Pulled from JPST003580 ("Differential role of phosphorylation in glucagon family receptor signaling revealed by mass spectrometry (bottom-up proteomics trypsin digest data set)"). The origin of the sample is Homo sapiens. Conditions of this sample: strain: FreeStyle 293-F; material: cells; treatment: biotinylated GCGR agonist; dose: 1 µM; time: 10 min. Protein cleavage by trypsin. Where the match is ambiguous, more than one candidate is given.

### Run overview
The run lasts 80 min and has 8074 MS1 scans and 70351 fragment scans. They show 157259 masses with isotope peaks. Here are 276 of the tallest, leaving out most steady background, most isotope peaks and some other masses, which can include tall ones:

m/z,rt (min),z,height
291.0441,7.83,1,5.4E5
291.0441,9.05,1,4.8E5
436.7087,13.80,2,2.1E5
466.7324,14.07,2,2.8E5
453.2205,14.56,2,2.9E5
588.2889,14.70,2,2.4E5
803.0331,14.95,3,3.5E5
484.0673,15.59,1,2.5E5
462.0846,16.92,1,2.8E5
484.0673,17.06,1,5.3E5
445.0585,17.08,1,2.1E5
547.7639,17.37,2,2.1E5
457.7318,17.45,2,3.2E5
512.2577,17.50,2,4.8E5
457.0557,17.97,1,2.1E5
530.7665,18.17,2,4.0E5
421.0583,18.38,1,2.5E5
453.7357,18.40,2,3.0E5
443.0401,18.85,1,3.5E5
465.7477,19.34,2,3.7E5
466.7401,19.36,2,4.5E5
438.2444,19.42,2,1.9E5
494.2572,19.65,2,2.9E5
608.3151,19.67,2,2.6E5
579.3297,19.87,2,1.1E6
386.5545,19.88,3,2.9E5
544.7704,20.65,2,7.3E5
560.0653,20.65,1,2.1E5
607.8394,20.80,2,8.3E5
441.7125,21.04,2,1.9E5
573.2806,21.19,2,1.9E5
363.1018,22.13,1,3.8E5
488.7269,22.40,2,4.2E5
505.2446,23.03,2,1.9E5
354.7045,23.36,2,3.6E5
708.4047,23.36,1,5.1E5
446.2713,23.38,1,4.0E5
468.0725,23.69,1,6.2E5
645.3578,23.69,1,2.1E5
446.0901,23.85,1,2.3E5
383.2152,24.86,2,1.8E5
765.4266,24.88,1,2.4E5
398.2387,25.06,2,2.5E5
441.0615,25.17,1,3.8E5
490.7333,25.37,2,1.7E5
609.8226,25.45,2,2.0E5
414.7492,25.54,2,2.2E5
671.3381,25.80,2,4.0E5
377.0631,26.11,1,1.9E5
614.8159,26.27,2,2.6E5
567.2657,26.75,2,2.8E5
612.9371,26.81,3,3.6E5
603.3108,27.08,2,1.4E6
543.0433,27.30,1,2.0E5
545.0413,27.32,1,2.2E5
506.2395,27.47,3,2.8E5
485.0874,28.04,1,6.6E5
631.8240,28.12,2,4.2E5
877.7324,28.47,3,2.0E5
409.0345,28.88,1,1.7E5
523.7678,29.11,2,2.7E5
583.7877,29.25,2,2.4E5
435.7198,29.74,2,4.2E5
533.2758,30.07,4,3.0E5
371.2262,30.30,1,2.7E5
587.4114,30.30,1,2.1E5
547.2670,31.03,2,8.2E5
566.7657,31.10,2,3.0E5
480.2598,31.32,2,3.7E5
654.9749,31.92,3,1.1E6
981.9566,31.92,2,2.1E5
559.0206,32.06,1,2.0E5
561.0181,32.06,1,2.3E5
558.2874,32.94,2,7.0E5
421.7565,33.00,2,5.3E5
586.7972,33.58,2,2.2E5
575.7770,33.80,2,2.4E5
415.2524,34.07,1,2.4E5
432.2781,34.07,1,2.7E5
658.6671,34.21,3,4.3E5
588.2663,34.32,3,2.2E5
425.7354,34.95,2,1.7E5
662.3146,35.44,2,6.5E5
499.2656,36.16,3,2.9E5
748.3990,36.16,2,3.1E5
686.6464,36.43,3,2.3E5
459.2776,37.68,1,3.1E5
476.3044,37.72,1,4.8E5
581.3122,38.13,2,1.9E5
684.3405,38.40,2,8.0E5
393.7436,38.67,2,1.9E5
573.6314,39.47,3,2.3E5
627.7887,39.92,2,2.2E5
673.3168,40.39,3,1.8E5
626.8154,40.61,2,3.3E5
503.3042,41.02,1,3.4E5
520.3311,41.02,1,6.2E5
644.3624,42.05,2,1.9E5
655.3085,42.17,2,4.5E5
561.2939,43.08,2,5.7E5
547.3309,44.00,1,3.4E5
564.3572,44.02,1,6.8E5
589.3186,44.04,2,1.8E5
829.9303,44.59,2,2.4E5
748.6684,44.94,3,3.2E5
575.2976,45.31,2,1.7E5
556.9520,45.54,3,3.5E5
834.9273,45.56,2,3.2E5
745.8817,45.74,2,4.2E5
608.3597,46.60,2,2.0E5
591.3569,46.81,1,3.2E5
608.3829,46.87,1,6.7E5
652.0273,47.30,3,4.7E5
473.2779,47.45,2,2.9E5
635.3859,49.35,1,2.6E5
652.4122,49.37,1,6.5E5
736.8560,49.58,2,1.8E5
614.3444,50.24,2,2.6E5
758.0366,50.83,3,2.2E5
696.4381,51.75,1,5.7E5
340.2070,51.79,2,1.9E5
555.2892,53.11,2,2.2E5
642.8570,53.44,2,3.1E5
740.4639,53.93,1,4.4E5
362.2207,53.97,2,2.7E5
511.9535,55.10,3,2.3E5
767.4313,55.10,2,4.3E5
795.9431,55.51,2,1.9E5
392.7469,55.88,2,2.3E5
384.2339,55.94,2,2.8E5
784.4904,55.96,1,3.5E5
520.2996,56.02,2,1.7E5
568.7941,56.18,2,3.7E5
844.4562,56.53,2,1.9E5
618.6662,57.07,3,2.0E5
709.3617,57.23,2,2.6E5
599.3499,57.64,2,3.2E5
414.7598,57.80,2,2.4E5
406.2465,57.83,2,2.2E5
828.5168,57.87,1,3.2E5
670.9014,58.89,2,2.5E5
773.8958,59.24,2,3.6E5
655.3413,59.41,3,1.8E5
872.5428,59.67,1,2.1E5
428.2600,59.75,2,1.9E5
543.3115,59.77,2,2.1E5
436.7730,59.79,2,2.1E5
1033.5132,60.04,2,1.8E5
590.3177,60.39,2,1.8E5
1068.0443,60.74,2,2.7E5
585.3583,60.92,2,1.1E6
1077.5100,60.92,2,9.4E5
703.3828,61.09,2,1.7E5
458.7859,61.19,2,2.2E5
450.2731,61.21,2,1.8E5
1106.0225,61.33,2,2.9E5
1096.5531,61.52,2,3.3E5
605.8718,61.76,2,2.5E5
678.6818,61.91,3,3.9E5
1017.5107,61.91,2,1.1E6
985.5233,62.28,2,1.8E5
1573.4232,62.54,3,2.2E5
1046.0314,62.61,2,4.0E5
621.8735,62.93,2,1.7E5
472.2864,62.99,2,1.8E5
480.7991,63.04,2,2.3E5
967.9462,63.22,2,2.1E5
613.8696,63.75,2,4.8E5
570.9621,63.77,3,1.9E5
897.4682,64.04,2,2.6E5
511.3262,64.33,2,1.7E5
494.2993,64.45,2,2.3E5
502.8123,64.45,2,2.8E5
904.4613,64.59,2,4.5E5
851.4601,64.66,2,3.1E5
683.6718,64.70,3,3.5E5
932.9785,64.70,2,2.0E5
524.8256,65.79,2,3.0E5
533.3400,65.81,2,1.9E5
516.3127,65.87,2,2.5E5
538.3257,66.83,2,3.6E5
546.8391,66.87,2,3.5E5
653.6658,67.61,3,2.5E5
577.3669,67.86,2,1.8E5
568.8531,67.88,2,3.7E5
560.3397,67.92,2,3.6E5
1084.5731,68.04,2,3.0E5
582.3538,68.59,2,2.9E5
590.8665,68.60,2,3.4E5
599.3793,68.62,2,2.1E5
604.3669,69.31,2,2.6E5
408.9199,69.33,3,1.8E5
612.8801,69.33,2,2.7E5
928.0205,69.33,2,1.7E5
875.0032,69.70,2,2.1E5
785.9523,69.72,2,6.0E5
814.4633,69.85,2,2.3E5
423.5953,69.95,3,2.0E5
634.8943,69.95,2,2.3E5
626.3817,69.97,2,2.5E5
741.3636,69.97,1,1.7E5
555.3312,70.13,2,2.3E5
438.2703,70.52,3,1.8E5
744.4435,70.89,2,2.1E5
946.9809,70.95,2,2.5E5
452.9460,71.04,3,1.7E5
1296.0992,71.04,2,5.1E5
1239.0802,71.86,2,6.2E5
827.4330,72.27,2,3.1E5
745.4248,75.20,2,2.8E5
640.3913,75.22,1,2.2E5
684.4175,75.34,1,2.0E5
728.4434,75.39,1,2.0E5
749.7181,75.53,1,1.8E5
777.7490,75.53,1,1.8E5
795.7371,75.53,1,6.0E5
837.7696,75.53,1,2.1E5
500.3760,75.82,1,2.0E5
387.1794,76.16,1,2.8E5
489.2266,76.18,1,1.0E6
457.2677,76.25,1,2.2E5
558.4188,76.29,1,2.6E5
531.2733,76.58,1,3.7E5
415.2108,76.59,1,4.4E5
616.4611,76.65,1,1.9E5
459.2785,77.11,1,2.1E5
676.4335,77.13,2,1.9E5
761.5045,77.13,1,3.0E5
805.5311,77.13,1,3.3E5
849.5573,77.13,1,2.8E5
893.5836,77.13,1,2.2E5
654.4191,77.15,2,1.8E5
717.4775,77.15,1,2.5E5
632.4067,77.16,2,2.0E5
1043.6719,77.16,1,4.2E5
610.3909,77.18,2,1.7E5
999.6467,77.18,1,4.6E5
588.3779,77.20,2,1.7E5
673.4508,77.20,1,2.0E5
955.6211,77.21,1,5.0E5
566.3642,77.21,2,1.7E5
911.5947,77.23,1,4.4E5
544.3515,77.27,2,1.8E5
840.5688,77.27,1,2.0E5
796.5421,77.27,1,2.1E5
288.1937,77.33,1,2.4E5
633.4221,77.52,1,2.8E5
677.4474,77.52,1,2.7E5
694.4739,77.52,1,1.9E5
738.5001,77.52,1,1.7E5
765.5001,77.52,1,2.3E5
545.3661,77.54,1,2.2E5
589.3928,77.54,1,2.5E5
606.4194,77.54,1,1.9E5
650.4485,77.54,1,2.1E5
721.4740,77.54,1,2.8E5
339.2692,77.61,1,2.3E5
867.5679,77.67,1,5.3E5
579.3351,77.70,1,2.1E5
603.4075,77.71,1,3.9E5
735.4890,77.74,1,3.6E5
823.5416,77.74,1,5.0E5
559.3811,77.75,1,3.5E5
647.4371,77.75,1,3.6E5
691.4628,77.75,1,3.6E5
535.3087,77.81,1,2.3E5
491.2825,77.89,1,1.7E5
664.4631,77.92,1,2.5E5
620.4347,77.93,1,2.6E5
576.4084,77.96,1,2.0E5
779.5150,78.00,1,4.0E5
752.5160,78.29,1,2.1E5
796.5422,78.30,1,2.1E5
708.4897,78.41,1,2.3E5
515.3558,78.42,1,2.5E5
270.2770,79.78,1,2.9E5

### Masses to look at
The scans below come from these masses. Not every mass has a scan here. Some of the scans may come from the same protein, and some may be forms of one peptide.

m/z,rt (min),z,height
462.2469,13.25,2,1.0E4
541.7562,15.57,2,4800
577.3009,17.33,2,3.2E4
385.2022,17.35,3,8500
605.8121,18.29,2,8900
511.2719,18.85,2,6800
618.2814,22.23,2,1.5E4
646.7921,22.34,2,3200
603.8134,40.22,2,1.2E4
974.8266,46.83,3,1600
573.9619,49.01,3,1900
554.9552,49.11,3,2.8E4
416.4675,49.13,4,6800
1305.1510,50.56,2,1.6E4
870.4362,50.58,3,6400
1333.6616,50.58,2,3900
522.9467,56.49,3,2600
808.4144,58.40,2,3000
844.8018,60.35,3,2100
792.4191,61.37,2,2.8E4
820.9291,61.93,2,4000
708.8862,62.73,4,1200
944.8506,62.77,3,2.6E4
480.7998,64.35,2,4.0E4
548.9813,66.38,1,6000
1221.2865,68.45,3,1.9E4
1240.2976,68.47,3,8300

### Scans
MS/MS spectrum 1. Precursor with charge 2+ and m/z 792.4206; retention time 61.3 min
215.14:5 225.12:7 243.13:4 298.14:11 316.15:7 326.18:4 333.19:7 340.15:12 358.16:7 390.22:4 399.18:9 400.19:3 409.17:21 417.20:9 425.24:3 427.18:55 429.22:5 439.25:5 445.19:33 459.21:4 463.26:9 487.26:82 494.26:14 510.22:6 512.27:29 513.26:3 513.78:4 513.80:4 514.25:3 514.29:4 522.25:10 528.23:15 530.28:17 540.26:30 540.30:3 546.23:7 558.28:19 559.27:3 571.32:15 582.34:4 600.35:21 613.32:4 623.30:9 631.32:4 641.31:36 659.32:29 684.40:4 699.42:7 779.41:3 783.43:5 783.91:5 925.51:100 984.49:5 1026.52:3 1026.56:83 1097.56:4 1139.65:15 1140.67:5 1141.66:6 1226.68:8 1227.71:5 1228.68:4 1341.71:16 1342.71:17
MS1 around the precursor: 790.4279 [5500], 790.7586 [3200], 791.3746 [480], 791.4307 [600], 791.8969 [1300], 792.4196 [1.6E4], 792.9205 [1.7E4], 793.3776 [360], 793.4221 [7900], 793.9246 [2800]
Sequence: ELDSITPEVLPGWK, confident, 99%
Source protein: MICOS complex subunit MIC60 (IMMT, Q16891)
Peak annotations: 215.14 a2, 225.12 b2-H2O, 243.13 b2, 333.19 y2, 340.15 b3-H2O, 358.16 b3, 390.22 y3, 417.20 a4, 427.18 b4-H2O, 439.25 internal PEVL, 445.19 b4, 463.26 y8(2+), 487.26 y4, 513.78 y9(2+), 530.28 a5, 540.26 b5-H2O, 558.28 b5, 600.35 y5, 641.31 b6-H2O, 659.32 b6, 699.42 y6, 783.43 p-H2O(2+), 783.91 p-NH3(2+), 925.51 y8, 984.49 b9, 1026.56 y9, 1097.56 b10, 1139.65 y10, 1226.68 y11, 1341.71 y12, 1342.71 y12 13C

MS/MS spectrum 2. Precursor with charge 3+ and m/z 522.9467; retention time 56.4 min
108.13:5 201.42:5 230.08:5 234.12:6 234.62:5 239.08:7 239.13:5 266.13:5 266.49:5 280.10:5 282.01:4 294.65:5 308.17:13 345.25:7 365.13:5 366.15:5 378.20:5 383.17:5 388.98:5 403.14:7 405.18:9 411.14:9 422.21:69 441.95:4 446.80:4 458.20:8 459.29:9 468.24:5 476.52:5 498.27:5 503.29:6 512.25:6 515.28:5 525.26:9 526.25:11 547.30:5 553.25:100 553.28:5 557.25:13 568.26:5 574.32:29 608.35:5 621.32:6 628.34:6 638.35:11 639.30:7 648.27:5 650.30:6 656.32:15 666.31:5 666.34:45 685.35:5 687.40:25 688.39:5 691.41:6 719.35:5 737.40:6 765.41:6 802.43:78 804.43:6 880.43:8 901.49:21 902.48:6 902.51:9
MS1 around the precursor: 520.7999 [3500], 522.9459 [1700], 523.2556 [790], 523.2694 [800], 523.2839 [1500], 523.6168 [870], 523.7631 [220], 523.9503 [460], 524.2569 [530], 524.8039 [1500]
Sequence: (cam)-LHNMIVDLDNVVK, leaning, 65%; LH(cam)NMIVDLDNVVK, doubtful, 5%; something unlisted, doubtful, 30%
Source protein: MICOS complex subunit MIC60 (IMMT, Q16891), if the peptide is right
Peak annotations (first sequence): 230.08 internal DN, 308.17 b2, 345.25 y3, 405.18 b3-NH3, 422.21 b3, 459.29 y4, 525.26 a4, 553.25 b4, 574.32 y5, 621.32 y11-H2O(2+), 666.34 b5, 687.40 y6, 765.41 b6, 802.43 y7, 880.43 b7, 901.49 y8

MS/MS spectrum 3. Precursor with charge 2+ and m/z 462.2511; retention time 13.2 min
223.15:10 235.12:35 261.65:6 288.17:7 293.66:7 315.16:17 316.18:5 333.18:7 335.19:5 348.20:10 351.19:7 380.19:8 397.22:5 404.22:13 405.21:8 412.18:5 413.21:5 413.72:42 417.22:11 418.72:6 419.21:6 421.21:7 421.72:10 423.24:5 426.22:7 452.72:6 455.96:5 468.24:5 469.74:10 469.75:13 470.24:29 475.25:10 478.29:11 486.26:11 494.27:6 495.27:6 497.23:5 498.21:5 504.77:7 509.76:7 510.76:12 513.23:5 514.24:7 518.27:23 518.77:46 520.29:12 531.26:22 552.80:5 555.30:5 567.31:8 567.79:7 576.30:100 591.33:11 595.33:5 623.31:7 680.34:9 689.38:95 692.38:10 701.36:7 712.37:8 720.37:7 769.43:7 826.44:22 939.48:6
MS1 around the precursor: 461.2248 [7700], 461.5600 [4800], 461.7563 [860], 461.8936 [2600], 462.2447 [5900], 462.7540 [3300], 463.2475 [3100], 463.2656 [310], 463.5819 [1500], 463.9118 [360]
Sequence: PHITAAEGK, confident, 99%
Source protein: MICOS complex subunit MIC60 (IMMT, Q16891)
Peak annotations: 235.12 b2, 315.16 y3-H2O, 333.18 y3, 348.20 b3, 380.19 b8-H2O(2+), 404.22 y4, 405.21 y8-NH3(2+), 413.72 y8(2+), 423.24 internal HITA, 475.25 y5, 520.29 b5, 576.30 y6, 591.33 b6, 689.38 y7, 720.37 b7, 826.44 y8

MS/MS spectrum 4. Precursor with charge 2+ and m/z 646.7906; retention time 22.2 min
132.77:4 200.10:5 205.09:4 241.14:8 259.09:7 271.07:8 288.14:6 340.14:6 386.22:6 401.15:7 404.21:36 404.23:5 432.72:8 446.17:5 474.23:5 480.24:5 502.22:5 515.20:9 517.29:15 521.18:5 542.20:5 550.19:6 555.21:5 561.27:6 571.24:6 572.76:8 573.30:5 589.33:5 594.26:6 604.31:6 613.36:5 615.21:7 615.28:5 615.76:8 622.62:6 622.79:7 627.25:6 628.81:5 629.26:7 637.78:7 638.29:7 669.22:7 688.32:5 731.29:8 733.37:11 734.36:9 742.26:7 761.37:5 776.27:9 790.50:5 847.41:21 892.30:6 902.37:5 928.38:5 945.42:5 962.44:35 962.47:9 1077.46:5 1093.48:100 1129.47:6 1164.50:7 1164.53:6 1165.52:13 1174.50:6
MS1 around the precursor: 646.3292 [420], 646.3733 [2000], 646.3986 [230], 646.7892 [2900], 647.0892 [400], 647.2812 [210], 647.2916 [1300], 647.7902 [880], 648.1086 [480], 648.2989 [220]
Sequence: (cam)-AAMDNSEIAGEK, leaning, 80%; something unlisted, doubtful, 20%
Source protein: MICOS complex subunit MIC60 (IMMT, Q16891), if the peptide is right
Peak annotations: 200.10 b2, 404.21 y4, 446.17 b4, 517.29 y5, 542.20 b5-H2O, 637.78 p-H2O(2+), 638.29 p-NH3(2+), 733.37 y7, 776.27 b7, 847.41 y8, 945.42 y9-NH3, 962.44 y9, 1093.48 y10, 1164.53 y11

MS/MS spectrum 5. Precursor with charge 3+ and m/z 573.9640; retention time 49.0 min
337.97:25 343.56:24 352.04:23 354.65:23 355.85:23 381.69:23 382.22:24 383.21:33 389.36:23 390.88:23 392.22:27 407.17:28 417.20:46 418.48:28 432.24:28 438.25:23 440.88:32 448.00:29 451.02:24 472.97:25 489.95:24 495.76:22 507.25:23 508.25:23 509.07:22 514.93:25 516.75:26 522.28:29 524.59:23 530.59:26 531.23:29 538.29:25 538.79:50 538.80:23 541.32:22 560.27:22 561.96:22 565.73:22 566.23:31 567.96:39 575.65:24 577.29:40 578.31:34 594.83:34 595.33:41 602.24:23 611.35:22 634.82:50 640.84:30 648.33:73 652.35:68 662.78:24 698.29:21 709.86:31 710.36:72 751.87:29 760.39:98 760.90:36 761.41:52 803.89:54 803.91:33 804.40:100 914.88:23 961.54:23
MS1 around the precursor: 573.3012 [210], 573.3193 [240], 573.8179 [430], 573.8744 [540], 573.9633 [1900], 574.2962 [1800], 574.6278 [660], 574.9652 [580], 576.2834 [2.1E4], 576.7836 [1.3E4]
Sequence: LSTDDLNSLIAH(cam)AHR, leaning, 70%; something unlisted, doubtful, 30%
Source protein: MICOS complex subunit MIC60 (IMMT, Q16891), if the peptide is right
Peak annotations: 383.21 y3, 417.20 b4, 507.25 y13(3+), 538.29 y9(2+), 560.27 y4-NH3, 567.96 p-H2O(3+), 577.29 y4, 594.83 y10(2+), 595.33 y10(2+) 13C, 648.33 y5, 652.35 y11(2+), 709.86 y12(2+), 751.87 y13-NH3(2+), 760.39 y13(2+), 761.41 y6, 803.89 y14(2+), 961.54 y8

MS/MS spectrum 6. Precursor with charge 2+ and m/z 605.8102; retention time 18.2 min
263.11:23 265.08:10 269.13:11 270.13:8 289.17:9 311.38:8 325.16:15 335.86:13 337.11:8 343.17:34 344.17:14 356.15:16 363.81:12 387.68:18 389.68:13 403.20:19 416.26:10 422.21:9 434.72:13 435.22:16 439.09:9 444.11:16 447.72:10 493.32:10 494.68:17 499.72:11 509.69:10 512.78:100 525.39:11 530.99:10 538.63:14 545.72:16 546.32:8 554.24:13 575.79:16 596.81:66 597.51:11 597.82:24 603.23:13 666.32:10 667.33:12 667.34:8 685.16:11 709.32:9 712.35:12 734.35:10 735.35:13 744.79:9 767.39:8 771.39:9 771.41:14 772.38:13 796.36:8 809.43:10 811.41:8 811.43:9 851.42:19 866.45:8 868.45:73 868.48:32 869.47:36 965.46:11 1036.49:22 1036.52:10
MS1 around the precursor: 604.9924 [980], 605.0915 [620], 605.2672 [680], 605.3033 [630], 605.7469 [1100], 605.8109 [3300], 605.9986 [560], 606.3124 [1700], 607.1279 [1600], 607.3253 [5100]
Sequence: (cam)-ERPPEEVAAR, leaning, 70%; E(cam)RPPEEVAAR, doubtful, 15%
Source protein: MICOS complex subunit MIC60 (IMMT, Q16891)
Peak annotations (first sequence): 325.16 b2-H2O, 343.17 b2, 416.26 y4, 422.21 b3-H2O, 434.72 y8(2+), 447.72 b7(2+), 512.78 y9(2+), 596.81 p-H2O(2+), 666.32 b5, 771.39 y7, 851.42 y8-NH3, 868.45 y8, 965.46 b8, 1036.52 b9

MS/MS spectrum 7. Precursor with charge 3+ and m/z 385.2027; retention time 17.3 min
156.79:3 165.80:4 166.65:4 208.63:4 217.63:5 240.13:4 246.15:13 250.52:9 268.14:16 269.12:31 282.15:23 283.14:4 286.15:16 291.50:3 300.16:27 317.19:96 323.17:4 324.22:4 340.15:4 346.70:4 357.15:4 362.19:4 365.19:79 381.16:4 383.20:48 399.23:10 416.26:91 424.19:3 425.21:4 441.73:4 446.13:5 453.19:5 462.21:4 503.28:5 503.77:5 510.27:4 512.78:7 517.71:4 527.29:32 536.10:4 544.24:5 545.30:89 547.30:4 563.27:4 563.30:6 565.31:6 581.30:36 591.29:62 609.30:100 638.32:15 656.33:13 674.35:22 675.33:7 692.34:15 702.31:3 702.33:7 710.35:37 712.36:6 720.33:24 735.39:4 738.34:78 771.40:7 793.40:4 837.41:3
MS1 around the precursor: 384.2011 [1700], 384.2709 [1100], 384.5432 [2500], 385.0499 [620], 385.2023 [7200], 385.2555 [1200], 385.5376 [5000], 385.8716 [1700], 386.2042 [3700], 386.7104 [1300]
Sequence: ERPPEEVAAR, confident, 99%
Source protein: MICOS complex subunit MIC60 (IMMT, Q16891)
Peak annotations: 208.63 y4(2+), 246.15 y2, 268.14 b2-H2O, 269.12 b2-NH3, 286.15 b2, 300.16 y3-NH3, 317.19 y3, 365.19 b3-H2O, 383.20 b3, 399.23 y4-NH3, 416.26 y4, 453.19 internal PPEE, 503.77 y9-H2O(2+), 512.78 y9(2+), 527.29 y5-H2O, 545.30 y5, 581.30 a5, 591.29 b5-H2O, 609.30 b5, 656.33 y6-H2O, 674.35 y6, 720.33 b6-H2O, 738.34 b6, 771.40 y7, 837.41 b7

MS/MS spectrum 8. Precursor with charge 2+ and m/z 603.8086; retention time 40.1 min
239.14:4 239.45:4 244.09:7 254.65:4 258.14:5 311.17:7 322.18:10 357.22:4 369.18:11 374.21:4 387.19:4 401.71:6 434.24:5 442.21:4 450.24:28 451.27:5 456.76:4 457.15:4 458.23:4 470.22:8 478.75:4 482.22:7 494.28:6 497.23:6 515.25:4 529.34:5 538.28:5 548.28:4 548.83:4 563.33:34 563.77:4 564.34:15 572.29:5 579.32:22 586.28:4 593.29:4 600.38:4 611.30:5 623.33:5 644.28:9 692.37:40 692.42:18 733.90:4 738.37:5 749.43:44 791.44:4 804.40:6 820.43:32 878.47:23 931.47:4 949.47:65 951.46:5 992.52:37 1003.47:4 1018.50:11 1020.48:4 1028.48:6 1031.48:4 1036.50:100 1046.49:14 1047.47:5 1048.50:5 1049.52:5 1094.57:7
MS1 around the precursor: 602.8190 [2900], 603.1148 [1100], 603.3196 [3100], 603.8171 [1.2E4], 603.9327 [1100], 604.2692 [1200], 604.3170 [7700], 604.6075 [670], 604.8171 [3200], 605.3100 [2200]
Sequence: (cam)-LSEQELQFR, leaning, 70%; something unlisted, doubtful, 30%
Source protein: MICOS complex subunit MIC60 (IMMT, Q16891), if the peptide is right
Peak annotations: 258.14 b2, 322.18 y2, 369.18 b3-H2O, 387.19 b3, 401.71 y6-H2O(2+), 450.24 y3, 497.23 b4-H2O, 515.25 b4, 563.33 y4, 644.28 b5, 692.37 y5, 820.43 y6, 931.47 y7-H2O, 949.47 y7, 1018.50 y8-H2O, 1036.50 y8

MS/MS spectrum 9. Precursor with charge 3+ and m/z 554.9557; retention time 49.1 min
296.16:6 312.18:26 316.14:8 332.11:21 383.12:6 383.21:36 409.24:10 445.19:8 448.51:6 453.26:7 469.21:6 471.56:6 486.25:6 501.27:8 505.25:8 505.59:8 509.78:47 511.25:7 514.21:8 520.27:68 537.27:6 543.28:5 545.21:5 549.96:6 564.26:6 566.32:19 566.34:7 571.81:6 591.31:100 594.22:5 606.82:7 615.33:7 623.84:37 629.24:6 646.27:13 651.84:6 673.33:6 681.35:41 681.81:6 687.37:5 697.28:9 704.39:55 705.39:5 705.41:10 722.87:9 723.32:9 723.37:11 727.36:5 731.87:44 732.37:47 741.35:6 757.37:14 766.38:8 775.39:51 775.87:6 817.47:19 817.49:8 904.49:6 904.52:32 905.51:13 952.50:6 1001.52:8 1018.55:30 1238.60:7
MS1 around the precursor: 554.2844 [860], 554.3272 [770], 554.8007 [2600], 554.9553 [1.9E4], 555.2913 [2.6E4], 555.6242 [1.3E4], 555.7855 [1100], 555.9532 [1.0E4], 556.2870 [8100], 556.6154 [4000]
Sequence: LSTDDLNSLIAHAHR, confident, 99%
Source protein: MICOS complex subunit MIC60 (IMMT, Q16891)
Peak annotations: 296.16 y5(2+), 312.18 y2, 332.11 internal TDD, 383.21 y3, 409.24 y7(2+), 501.27 y9-NH3(2+), 509.78 y9(2+), 514.21 b5-H2O, 520.27 y4, 566.32 y10(2+), 591.31 y5, 615.33 y11-NH3(2+), 623.84 y11(2+), 681.35 y12(2+), 687.37 y6-NH3, 704.39 y6, 722.87 y13-H2O(2+), 723.37 y13-NH3(2+), 731.87 y13(2+), 732.37 y13(2+) 13C, 741.35 b7-H2O, 766.38 y14-H2O(2+), 775.39 y14(2+), 817.47 y7, 904.52 y8, 1001.52 y9-NH3, 1018.55 y9

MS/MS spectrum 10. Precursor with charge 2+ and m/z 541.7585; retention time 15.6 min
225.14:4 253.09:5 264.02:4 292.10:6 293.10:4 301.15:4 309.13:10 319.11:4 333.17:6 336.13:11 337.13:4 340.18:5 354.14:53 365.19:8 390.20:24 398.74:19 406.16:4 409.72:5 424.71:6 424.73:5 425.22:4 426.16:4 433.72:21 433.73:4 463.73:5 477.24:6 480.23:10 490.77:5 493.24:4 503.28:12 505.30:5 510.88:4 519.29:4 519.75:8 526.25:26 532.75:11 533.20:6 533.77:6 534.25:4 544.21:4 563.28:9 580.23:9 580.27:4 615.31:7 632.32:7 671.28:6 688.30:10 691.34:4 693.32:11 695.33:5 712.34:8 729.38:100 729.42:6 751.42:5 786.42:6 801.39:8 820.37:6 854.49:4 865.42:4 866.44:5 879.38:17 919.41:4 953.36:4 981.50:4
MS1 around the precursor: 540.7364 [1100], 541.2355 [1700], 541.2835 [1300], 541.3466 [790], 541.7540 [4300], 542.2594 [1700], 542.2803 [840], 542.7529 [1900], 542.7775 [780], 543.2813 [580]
Sequence: TDHPEIGEGK, confident, 99%
Source protein: MICOS complex subunit MIC60 (IMMT, Q16891)
Peak annotations: 333.17 y3, 336.13 b3-H2O, 354.14 b3, 365.19 y7(2+), 390.20 y4, 424.71 y8-H2O(2+), 433.72 y8(2+), 477.24 internal HPEI, 503.28 y5, 526.25 internal PEIGE, 532.75 p-H2O(2+), 580.23 b5, 615.31 y6-NH3, 632.32 y6, 693.32 b6, 712.34 y7-NH3, 729.38 y7, 866.44 y8, 879.38 b8

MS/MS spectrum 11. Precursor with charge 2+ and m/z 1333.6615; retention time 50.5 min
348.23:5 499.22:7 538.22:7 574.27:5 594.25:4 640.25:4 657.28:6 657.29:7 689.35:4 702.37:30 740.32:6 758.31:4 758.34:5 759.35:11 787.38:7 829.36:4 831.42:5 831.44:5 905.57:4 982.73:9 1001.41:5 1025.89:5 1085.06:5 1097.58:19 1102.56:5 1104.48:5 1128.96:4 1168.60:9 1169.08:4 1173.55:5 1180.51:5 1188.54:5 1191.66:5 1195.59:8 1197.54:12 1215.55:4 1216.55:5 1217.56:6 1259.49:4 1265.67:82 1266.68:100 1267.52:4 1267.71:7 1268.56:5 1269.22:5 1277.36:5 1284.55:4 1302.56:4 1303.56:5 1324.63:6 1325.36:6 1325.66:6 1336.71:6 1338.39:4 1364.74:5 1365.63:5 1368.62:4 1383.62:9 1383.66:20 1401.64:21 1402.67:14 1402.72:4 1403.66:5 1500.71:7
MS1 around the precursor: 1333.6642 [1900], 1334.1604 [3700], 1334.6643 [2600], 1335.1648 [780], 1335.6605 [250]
Sequence: (cam)-GDTPASATAGDTLSVPAPAVQPEESLK, doubtful, 35%; something unlisted, leaning, 65%
Source protein: a variant or close relative of MICOS complex subunit MIC60 (IMMT, Q16891), if the peptide is right
Peak annotations: 499.22 b5, 657.28 b7, 702.37 y6, 740.32 b8-H2O, 758.34 b8, 829.36 b9, 1001.41 b11, 1097.58 y10, 1168.60 y11, 1197.54 b13-H2O, 1215.55 b13, 1216.55 b13 13C, 1217.56 b13 13C2, 1265.67 y12, 1266.68 y12 13C, 1284.55 b14-H2O, 1302.56 b14, 1303.56 b14 13C, 1364.74 y13, 1383.62 b15-H2O, 1401.64 b15

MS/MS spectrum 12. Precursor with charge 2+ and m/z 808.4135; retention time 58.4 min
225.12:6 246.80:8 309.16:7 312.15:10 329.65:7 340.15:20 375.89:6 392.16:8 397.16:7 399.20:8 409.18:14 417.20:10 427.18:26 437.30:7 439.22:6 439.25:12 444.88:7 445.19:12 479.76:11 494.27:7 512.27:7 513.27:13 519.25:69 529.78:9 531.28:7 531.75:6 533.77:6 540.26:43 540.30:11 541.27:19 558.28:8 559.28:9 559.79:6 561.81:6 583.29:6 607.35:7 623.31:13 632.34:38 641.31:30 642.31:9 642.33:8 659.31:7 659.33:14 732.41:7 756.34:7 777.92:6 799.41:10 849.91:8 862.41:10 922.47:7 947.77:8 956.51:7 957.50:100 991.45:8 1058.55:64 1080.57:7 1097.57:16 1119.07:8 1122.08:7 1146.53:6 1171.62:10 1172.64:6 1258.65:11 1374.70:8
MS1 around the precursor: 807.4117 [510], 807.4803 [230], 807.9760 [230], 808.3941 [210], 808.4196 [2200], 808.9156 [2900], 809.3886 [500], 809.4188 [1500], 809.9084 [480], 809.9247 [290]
Sequence: ELDSITPEVLPGW(diox)K, tentative, 40%; something unlisted, tentative, 60%
Source protein: MICOS complex subunit MIC60 (IMMT, Q16891), if the peptide is right
Peak annotations: 340.15 b3-H2O, 427.18 b4-H2O, 439.25 internal PEVL, 445.19 b4, 519.25 y4, 529.78 y9(2+), 540.26 b5-H2O, 558.28 b5, 632.34 y5, 641.31 b6-H2O, 659.33 b6, 799.41 p-H2O(2+), 957.50 y8, 1058.55 y9, 1097.57 b10, 1171.62 y10, 1258.65 y11

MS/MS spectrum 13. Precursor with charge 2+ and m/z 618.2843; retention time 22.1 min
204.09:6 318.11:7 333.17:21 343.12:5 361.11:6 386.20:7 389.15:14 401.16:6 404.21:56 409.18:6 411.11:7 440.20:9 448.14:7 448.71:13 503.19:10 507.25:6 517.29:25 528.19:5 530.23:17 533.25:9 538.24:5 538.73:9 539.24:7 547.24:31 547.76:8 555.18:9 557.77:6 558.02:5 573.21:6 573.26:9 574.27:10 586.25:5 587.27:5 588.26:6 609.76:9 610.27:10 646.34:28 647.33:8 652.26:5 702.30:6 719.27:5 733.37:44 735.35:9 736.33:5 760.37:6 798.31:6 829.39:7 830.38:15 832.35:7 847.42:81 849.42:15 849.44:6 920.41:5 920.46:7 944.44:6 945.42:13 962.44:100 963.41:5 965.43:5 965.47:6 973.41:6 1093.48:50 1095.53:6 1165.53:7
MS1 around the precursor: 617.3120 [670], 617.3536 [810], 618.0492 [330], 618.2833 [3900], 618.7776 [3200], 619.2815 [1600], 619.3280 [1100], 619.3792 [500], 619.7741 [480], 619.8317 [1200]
Sequence: AAMDNSEIAGEK, confident, 99%
Source protein: MICOS complex subunit MIC60 (IMMT, Q16891)
Peak annotations: 318.11 internal AMD, 333.17 y3, 386.20 y4-H2O, 389.15 b4, 404.21 y4, 503.19 b5, 517.29 y5, 538.24 y10-H2O(2+), 538.73 y10-NH3(2+), 547.24 y10(2+), 573.21 b6-NH3, 609.76 p-NH3(2+), 610.27 p-NH3(2+) 13C, 646.34 y6, 719.27 b7, 733.37 y7, 829.39 y8-H2O, 830.38 y8-NH3, 832.35 b8, 847.42 y8, 944.44 y9-H2O, 945.42 y9-NH3, 962.44 y9, 1093.48 y10

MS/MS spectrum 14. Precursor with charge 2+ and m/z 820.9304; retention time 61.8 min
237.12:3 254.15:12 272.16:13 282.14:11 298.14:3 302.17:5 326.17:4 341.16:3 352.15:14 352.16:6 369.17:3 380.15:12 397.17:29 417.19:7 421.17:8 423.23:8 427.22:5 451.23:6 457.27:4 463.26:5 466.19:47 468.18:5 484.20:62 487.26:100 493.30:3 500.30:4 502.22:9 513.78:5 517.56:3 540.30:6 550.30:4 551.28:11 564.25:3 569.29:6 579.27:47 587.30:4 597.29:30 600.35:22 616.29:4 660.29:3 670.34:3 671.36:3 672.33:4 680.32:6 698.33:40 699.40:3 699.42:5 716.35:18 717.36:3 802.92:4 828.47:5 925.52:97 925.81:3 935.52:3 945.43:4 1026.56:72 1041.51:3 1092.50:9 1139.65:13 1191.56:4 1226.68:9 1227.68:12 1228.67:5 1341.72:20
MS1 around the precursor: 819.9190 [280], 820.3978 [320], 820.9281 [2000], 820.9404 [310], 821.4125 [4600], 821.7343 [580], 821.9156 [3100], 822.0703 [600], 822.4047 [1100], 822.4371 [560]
Sequence: (cam)-ELDSITPEVLPGWK, tentative, 40%; E(cam)LDSITPEVLPGWK, doubtful, 20%; something unlisted, tentative, 40%
Source protein: MICOS complex subunit MIC60 (IMMT, Q16891), if the peptide is right
Peak annotations (first sequence): 272.16 a2, 282.14 b2-H2O, 326.17 internal PEV, 341.16 internal PGW, 397.17 b3-H2O, 427.22 internal TPEV, 463.26 y8(2+), 484.20 b4-H2O, 487.26 y4, 502.22 b4, 513.78 y9(2+), 597.29 b5-H2O, 600.35 y5, 671.36 y12(2+), 698.33 b6-H2O, 699.42 y6, 716.35 b6, 828.47 y7, 925.52 y8, 1026.56 y9, 1041.51 b9, 1139.65 y10, 1226.68 y11, 1227.68 y11 13C, 1341.72 y12

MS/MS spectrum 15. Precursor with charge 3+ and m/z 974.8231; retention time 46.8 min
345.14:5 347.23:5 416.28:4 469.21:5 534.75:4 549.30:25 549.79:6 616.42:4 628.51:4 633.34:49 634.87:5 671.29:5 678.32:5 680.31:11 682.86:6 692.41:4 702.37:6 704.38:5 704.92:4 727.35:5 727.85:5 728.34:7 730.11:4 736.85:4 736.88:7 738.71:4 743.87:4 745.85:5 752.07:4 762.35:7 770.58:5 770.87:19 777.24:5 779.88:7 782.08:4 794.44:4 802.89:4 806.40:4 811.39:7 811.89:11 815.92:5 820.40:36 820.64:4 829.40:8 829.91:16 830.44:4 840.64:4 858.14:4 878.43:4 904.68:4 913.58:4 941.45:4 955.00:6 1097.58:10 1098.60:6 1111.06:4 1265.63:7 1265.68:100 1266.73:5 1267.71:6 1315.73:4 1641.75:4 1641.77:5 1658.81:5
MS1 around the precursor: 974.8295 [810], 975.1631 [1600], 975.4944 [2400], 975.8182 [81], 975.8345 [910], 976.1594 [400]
Sequence: (cam)-QKGDTPASATAGDTLSVPAPAVQPEESLK, doubtful, 30%; something unlisted, leaning, 70%
Source protein: a variant or close relative of MICOS complex subunit MIC60 (IMMT, Q16891), if the peptide is right
Peak annotations: 347.23 y3, 469.21 b4-NH3, 534.75 b11-NH3(2+), 549.30 y10(2+), 633.34 y12(2+), 671.29 b14-NH3(2+), 682.86 y13(2+), 702.37 y6, 727.35 b15-H2O(2+), 727.85 b15-NH3(2+), 728.34 b15-NH3(2+) 13C, 770.87 b16-H2O(2+), 779.88 b16(2+), 820.40 b17-H2O(2+), 829.40 b17(2+), 830.44 y7, 955.00 y19(2+), 1097.58 y10, 1111.06 b23(2+), 1265.68 y12

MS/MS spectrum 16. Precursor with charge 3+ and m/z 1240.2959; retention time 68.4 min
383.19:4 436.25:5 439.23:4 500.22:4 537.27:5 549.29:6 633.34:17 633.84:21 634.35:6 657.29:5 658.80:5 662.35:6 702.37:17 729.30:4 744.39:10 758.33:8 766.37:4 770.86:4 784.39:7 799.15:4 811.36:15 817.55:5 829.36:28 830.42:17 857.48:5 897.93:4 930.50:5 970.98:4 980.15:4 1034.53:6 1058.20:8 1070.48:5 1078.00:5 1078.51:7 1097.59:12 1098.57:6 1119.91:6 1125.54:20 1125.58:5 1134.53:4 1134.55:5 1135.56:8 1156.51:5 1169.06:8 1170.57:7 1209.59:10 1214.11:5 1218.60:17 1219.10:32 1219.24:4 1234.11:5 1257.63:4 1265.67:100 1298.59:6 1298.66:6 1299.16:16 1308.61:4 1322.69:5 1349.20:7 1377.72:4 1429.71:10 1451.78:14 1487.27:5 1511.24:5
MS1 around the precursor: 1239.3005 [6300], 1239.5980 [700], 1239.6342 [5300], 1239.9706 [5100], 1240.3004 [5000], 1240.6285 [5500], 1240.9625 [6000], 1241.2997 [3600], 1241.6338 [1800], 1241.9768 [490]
Sequence: (cam)-GDTPASATAPTEAAQIISAAGDTLSVPAPAVQPEESLK, tentative, 40%; something unlisted, tentative, 60%
Source protein: MICOS complex subunit MIC60 (IMMT, Q16891), if the peptide is right
Peak annotations: 436.25 internal PAPAV, 549.29 y10(2+), 633.34 y12(2+), 633.84 y12(2+) 13C, 657.29 b7, 702.37 y6, 758.33 b8, 811.36 b9-H2O, 829.36 b9, 830.42 y7, 1097.59 y10, 1156.51 b12, 1265.67 y12, 1298.59 b14, 1451.78 y14

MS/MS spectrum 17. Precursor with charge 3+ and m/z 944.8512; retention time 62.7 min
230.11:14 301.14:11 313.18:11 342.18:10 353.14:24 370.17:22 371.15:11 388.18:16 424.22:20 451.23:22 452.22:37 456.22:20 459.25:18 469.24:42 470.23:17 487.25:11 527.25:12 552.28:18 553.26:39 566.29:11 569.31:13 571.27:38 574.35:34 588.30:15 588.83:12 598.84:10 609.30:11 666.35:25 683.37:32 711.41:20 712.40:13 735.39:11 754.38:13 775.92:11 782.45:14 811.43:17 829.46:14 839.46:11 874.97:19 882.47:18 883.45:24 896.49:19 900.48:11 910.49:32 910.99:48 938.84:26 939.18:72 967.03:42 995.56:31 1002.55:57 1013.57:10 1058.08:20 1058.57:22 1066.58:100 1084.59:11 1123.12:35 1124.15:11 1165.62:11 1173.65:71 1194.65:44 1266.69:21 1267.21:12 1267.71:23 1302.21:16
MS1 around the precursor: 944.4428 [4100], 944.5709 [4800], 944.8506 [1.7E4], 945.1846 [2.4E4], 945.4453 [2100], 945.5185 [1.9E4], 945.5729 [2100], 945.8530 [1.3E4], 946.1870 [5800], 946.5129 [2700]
Sequence: QTASVTLQAIAAQNAAVQAVNAHSNILK, confident, 99%
Source protein: MICOS complex subunit MIC60 (IMMT, Q16891)
Peak annotations: 230.11 b2, 301.14 b3, 313.18 internal LQA, 370.17 b4-H2O, 371.15 b4-NH3, 388.18 b4, 459.25 a5, 469.24 b5-H2O, 470.23 b5-NH3, 487.25 b5, 571.27 b6-NH3, 574.35 y5, 588.30 b6, 588.83 y11-H2O(2+), 683.37 b7-H2O, 711.41 y6, 782.45 y7, 811.43 b8-H2O, 839.46 y16(2+), 874.97 y17(2+), 882.47 b9-H2O, 883.45 b9-NH3, 896.49 y8, 900.48 b9, 910.49 y18(2+), 910.99 y18(2+) 13C, 938.84 p-H2O(3+), 939.18 p-NH3(3+), 967.03 y19(2+), 995.56 y9, 1002.55 y20(2+), 1013.57 b10, 1058.08 y21-NH3(2+), 1066.58 y10, 1084.59 b11, 1123.12 y22(2+), 1173.65 y23(2+), 1194.65 y11, 1266.69 y25(2+), 1302.21 y26(2+)

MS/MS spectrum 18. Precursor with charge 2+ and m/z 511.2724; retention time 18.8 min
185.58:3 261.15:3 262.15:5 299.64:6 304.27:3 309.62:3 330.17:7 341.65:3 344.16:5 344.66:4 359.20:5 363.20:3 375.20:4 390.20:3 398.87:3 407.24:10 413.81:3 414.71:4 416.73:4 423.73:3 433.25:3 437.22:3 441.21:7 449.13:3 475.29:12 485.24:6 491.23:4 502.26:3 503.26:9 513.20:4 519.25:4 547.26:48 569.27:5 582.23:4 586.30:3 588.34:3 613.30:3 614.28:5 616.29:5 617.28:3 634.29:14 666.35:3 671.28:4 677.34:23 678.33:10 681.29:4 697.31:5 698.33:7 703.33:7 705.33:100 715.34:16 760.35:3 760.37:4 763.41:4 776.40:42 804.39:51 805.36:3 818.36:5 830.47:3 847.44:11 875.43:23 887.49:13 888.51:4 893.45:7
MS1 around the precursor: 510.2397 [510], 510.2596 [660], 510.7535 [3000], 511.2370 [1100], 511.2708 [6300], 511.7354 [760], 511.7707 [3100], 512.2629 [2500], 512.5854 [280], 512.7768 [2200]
Sequence: (cam)-RAFDSAVAK, doubtful, 35%; RAFD(cam)SAVAK, doubtful, 10%; something unlisted, tentative, 55%
Source protein: MICOS complex subunit MIC60 (IMMT, Q16891), if the peptide is right
Peak annotations (first sequence): 344.16 b6-H2O(2+), 344.66 b6-NH3(2+), 475.29 y5, 502.26 p-H2O(2+), 547.26 b4, 616.29 b5-H2O, 617.28 b5-NH3, 634.29 b5, 677.34 a6, 705.33 b6, 776.40 a7, 804.39 b7, 847.44 a8, 875.43 b8

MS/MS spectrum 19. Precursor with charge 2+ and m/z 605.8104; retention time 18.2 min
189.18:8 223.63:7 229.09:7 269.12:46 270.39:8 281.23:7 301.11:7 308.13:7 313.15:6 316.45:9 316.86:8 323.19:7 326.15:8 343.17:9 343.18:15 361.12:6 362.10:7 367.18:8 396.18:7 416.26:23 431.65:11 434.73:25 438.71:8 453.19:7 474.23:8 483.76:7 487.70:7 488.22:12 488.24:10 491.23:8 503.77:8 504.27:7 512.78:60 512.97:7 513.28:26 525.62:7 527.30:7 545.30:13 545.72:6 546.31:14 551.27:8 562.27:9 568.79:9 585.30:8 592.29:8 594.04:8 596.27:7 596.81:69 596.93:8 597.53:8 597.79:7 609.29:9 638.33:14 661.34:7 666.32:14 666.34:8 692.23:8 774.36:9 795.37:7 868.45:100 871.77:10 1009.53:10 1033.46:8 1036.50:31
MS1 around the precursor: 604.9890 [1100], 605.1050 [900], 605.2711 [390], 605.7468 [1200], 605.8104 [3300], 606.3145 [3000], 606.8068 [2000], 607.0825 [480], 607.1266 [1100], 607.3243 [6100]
Compared with scan 7, the neutral mass is about 57.02 Da heavier. Shared peaks include that scan's y4, y5 and y9(2+). Moved by the same mass: that scan's b2 to 343.17, b5 to 666.32, b6 to 795.37.
Sequence: (cam)-ERPPEEVAAR, leaning, 75%; E(cam)RPPEEVAAR, doubtful, 15%; something unlisted, doubtful, 10%
Source protein: MICOS complex subunit MIC60 (IMMT, Q16891)
Peak annotations (first sequence): 326.15 b2-NH3, 343.17 b2, 416.26 y4, 434.73 y8(2+), 438.71 b7-H2O(2+), 474.23 b8-H2O(2+), 503.77 y9-H2O(2+), 504.27 y9-NH3(2+), 512.78 y9(2+), 527.30 y5-H2O, 545.30 y5, 596.81 p-H2O(2+), 638.33 a5, 666.32 b5, 795.37 b6, 868.45 y8, 1036.50 b9

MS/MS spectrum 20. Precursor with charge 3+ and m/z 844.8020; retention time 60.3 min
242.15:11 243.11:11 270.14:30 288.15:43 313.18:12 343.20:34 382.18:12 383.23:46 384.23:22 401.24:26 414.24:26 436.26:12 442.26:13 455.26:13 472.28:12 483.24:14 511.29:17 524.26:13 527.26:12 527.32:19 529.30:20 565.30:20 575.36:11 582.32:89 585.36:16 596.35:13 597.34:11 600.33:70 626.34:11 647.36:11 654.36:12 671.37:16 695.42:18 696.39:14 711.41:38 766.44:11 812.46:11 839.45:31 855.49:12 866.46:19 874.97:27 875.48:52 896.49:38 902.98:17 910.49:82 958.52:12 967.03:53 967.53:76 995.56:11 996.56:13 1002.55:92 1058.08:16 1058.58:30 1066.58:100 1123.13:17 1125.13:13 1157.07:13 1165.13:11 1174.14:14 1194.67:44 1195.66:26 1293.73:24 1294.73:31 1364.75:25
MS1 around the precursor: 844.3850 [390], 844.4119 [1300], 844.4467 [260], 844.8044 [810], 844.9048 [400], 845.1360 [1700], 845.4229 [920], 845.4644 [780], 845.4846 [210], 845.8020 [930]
Against scan 17, this peptide measures about 300.15 Da lighter. The peaks in common include that scan's y10, y11, y16(2+), y17(2+), y18(2+), y19(2+), y20(2+) and y22(2+). Shifted by that mass: that scan's b6 to 288.15 (b3 here), b9 to 600.33 (b6 here).
Sequence: SVTLQAIAAQNAAVQAVNAHSNILK, confident, 99%
Source protein: MICOS complex subunit MIC60 (IMMT, Q16891)
Peak annotations: 242.15 internal LQ, 243.11 internal QN, 270.14 b3-H2O, 288.15 b3, 313.18 internal LQA, 343.20 internal TLQ, 383.23 b4-H2O, 401.24 b4, 414.24 internal TLQA, 442.26 internal VTLQ, 511.29 b5-H2O, 529.30 b5, 582.32 b6-H2O, 600.33 b6, 647.36 y12(2+), 695.42 b7-H2O, 696.39 b7-NH3, 711.41 y6, 766.44 b8-H2O, 839.45 y16(2+), 855.49 b9, 866.46 y17-NH3(2+), 874.97 y17(2+), 875.48 y17(2+) 13C, 896.49 y8, 910.49 y18(2+), 958.52 y19-NH3(2+), 967.03 y19(2+), 967.53 y19(2+) 13C, 995.56 y9, 996.56 y9 13C, 1002.55 y20(2+), 1058.08 y21-NH3(2+), 1058.58 y21-NH3(2+) 13C, 1066.58 y10, 1123.13 y22(2+), 1165.13 y23-NH3(2+), 1194.67 y11, 1293.73 y12, 1294.73 y12 13C, 1364.75 y13

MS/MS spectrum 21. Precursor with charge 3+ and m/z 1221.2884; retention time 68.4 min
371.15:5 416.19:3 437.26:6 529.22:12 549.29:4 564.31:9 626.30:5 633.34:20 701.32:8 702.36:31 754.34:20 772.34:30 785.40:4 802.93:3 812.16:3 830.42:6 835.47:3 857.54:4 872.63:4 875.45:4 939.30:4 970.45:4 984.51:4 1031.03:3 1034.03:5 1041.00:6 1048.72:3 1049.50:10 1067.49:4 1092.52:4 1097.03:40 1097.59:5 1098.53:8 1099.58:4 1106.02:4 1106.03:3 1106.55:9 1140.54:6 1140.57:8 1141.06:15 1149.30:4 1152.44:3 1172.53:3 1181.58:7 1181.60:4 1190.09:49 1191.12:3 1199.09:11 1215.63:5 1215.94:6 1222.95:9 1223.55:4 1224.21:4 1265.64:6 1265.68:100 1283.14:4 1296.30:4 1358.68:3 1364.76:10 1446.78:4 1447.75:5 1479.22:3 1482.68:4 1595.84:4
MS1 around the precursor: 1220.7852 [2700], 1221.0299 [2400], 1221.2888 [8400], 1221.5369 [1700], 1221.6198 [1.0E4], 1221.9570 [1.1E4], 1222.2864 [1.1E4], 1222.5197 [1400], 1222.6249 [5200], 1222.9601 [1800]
Sequence: GDTPASATAPTEAAQIISAAGDTLSVPAPAVQPEESLK, fairly confident, 90%
Source protein: MICOS complex subunit MIC60 (IMMT, Q16891)
Peak annotations: 371.15 b4, 529.22 b6, 549.29 y10(2+), 564.31 internal PAPAVQ, 633.34 y12(2+), 701.32 b8, 702.36 y6, 754.34 b9-H2O, 772.34 b9, 830.42 y7, 970.45 b11, 1034.03 y21(2+), 1097.59 y10, 1215.63 p-NH3(3+), 1223.55 b14-H2O, 1265.68 y12, 1364.76 y13, 1482.68 b16

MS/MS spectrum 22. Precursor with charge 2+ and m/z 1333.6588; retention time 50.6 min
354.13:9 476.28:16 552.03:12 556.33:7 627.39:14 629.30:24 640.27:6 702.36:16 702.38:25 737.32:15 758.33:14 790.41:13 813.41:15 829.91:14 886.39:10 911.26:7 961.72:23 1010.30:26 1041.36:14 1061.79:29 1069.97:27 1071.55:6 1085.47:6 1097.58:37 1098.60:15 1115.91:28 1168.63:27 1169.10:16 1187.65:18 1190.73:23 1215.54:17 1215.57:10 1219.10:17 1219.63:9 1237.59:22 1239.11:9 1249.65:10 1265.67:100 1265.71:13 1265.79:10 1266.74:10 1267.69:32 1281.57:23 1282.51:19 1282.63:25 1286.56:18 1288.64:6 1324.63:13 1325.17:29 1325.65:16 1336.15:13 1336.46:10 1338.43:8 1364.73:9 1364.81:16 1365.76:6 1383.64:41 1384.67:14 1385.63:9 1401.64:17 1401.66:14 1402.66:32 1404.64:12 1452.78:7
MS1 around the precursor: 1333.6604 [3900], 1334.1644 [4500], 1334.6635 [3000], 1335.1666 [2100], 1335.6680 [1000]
Sequence: (cam)-GDTPASATAGDTLSVPAPAVQPEESLK, doubtful, 30%; something unlisted, leaning, 70%
Source protein: a variant or close relative of MICOS complex subunit MIC60 (IMMT, Q16891), if the peptide is right
Peak annotations: 476.28 y4, 702.36 y6, 758.33 b8, 813.41 y7-NH3, 886.39 b10, 1097.58 y10, 1168.63 y11, 1215.54 b13, 1265.67 y12, 1324.63 p-H2O(2+), 1325.17 p-NH3(2+), 1364.73 y13, 1383.64 b15-H2O, 1401.66 b15

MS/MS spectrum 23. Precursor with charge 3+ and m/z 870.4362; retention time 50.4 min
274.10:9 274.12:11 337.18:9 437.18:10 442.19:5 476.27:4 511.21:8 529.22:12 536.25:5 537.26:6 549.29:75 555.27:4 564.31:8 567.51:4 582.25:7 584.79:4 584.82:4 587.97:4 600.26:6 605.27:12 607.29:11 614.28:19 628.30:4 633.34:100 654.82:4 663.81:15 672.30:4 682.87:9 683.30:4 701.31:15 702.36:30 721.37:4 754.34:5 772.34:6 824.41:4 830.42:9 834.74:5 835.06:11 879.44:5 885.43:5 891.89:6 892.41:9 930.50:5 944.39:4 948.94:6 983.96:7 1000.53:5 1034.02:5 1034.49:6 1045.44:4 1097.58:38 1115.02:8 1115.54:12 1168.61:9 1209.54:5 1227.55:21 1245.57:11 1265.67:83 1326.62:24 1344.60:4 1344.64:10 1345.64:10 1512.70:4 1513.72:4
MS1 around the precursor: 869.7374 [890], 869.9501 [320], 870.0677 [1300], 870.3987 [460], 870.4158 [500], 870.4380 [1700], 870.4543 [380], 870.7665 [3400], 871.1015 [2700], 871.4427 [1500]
Sequence: GDTPASATAGDTLSVPAPAVQPEESLK, confident, 99%
Source protein: a variant or close relative of MICOS complex subunit MIC60 (IMMT, Q16891)
Peak annotations: 274.10 b3, 337.18 internal PAPA, 442.19 b5, 476.27 y4, 511.21 b6-H2O, 529.22 b6, 549.29 y10(2+), 582.25 b7-H2O, 584.82 y11(2+), 600.26 b7, 633.34 y12(2+), 682.87 y13(2+), 683.30 b8-H2O, 701.31 b8, 702.36 y6, 754.34 b9-H2O, 772.34 b9, 830.42 y7, 944.39 b11, 1000.53 y9, 1045.44 b12, 1097.58 y10, 1168.61 y11, 1227.55 b14-H2O, 1245.57 b14, 1265.67 y12, 1326.62 b15-H2O, 1344.64 b15, 1345.64 b15 13C, 1512.70 b17

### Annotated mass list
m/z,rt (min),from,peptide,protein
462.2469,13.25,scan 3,PHITAAEGK,IMMT
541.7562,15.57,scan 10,TDHPEIGEGK,IMMT
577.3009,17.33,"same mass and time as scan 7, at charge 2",ERPPEEVAAR,IMMT
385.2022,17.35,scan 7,ERPPEEVAAR,IMMT
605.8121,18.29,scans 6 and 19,(cam)-ERPPEEVAAR (site uncertain),IMMT
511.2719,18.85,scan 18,(cam)-RAFDSAVAK (only a guess),"IMMT, if the peptide is right"
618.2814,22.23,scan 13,AAMDNSEIAGEK,IMMT
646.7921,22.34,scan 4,(cam)-AAMDNSEIAGEK (uncertain),"IMMT, if the peptide is right"
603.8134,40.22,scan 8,(cam)-LSEQELQFR (uncertain),"IMMT, if the peptide is right"
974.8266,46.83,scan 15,(cam)-QKGDTPASATAGDTLSVPAPAVQPEESLK (only a guess),"a variant or close relative of IMMT, if the peptide is right"
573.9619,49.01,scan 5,LSTDDLNSLIAH(cam)AHR (uncertain),"IMMT, if the peptide is right"
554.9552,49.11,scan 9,LSTDDLNSLIAHAHR,IMMT
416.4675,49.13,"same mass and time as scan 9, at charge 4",LSTDDLNSLIAHAHR,IMMT
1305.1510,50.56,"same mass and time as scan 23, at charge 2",GDTPASATAGDTLSVPAPAVQPEESLK,a variant or close relative of IMMT
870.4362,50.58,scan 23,GDTPASATAGDTLSVPAPAVQPEESLK,a variant or close relative of IMMT
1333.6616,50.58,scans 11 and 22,(cam)-GDTPASATAGDTLSVPAPAVQPEESLK (only a guess),"a variant or close relative of IMMT, if the peptide is right"
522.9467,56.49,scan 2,(cam)-LHNMIVDLDNVVK (uncertain),"IMMT, if the peptide is right"
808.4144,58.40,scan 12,ELDSITPEVLPGW(diox)K (only a guess),"IMMT, if the peptide is right"
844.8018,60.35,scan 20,SVTLQAIAAQNAAVQAVNAHSNILK,IMMT
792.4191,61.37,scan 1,ELDSITPEVLPGWK,IMMT
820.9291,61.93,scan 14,(cam)-ELDSITPEVLPGWK (only a guess),"IMMT, if the peptide is right"
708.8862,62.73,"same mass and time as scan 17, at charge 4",QTASVTLQAIAAQNAAVQAVNAHSNILK,IMMT
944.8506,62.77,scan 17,QTASVTLQAIAAQNAAVQAVNAHSNILK,IMMT
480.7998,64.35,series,"probably a PEG-type polymer or detergent, one of a series with steps of C2H4O",-
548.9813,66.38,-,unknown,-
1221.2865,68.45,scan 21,GDTPASATAPTEAAQIISAAGDTLSVPAPAVQPEESLK,IMMT
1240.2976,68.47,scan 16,(cam)-GDTPASATAPTEAAQIISAAGDTLSVPAPAVQPEESLK (only a guess),"IMMT, if the peptide is right"

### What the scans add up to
- Scans 1, 3, 6, 7, 9, 10, 13, 17, 19, 20, 21 and 23: 10 peptides of MICOS complex subunit MIC60 (IMMT, Q16891) or of its close relatives. Scans 2, 4, 5, 8, 11, 12, 14, 15, 16, 18 and 22 may belong here too.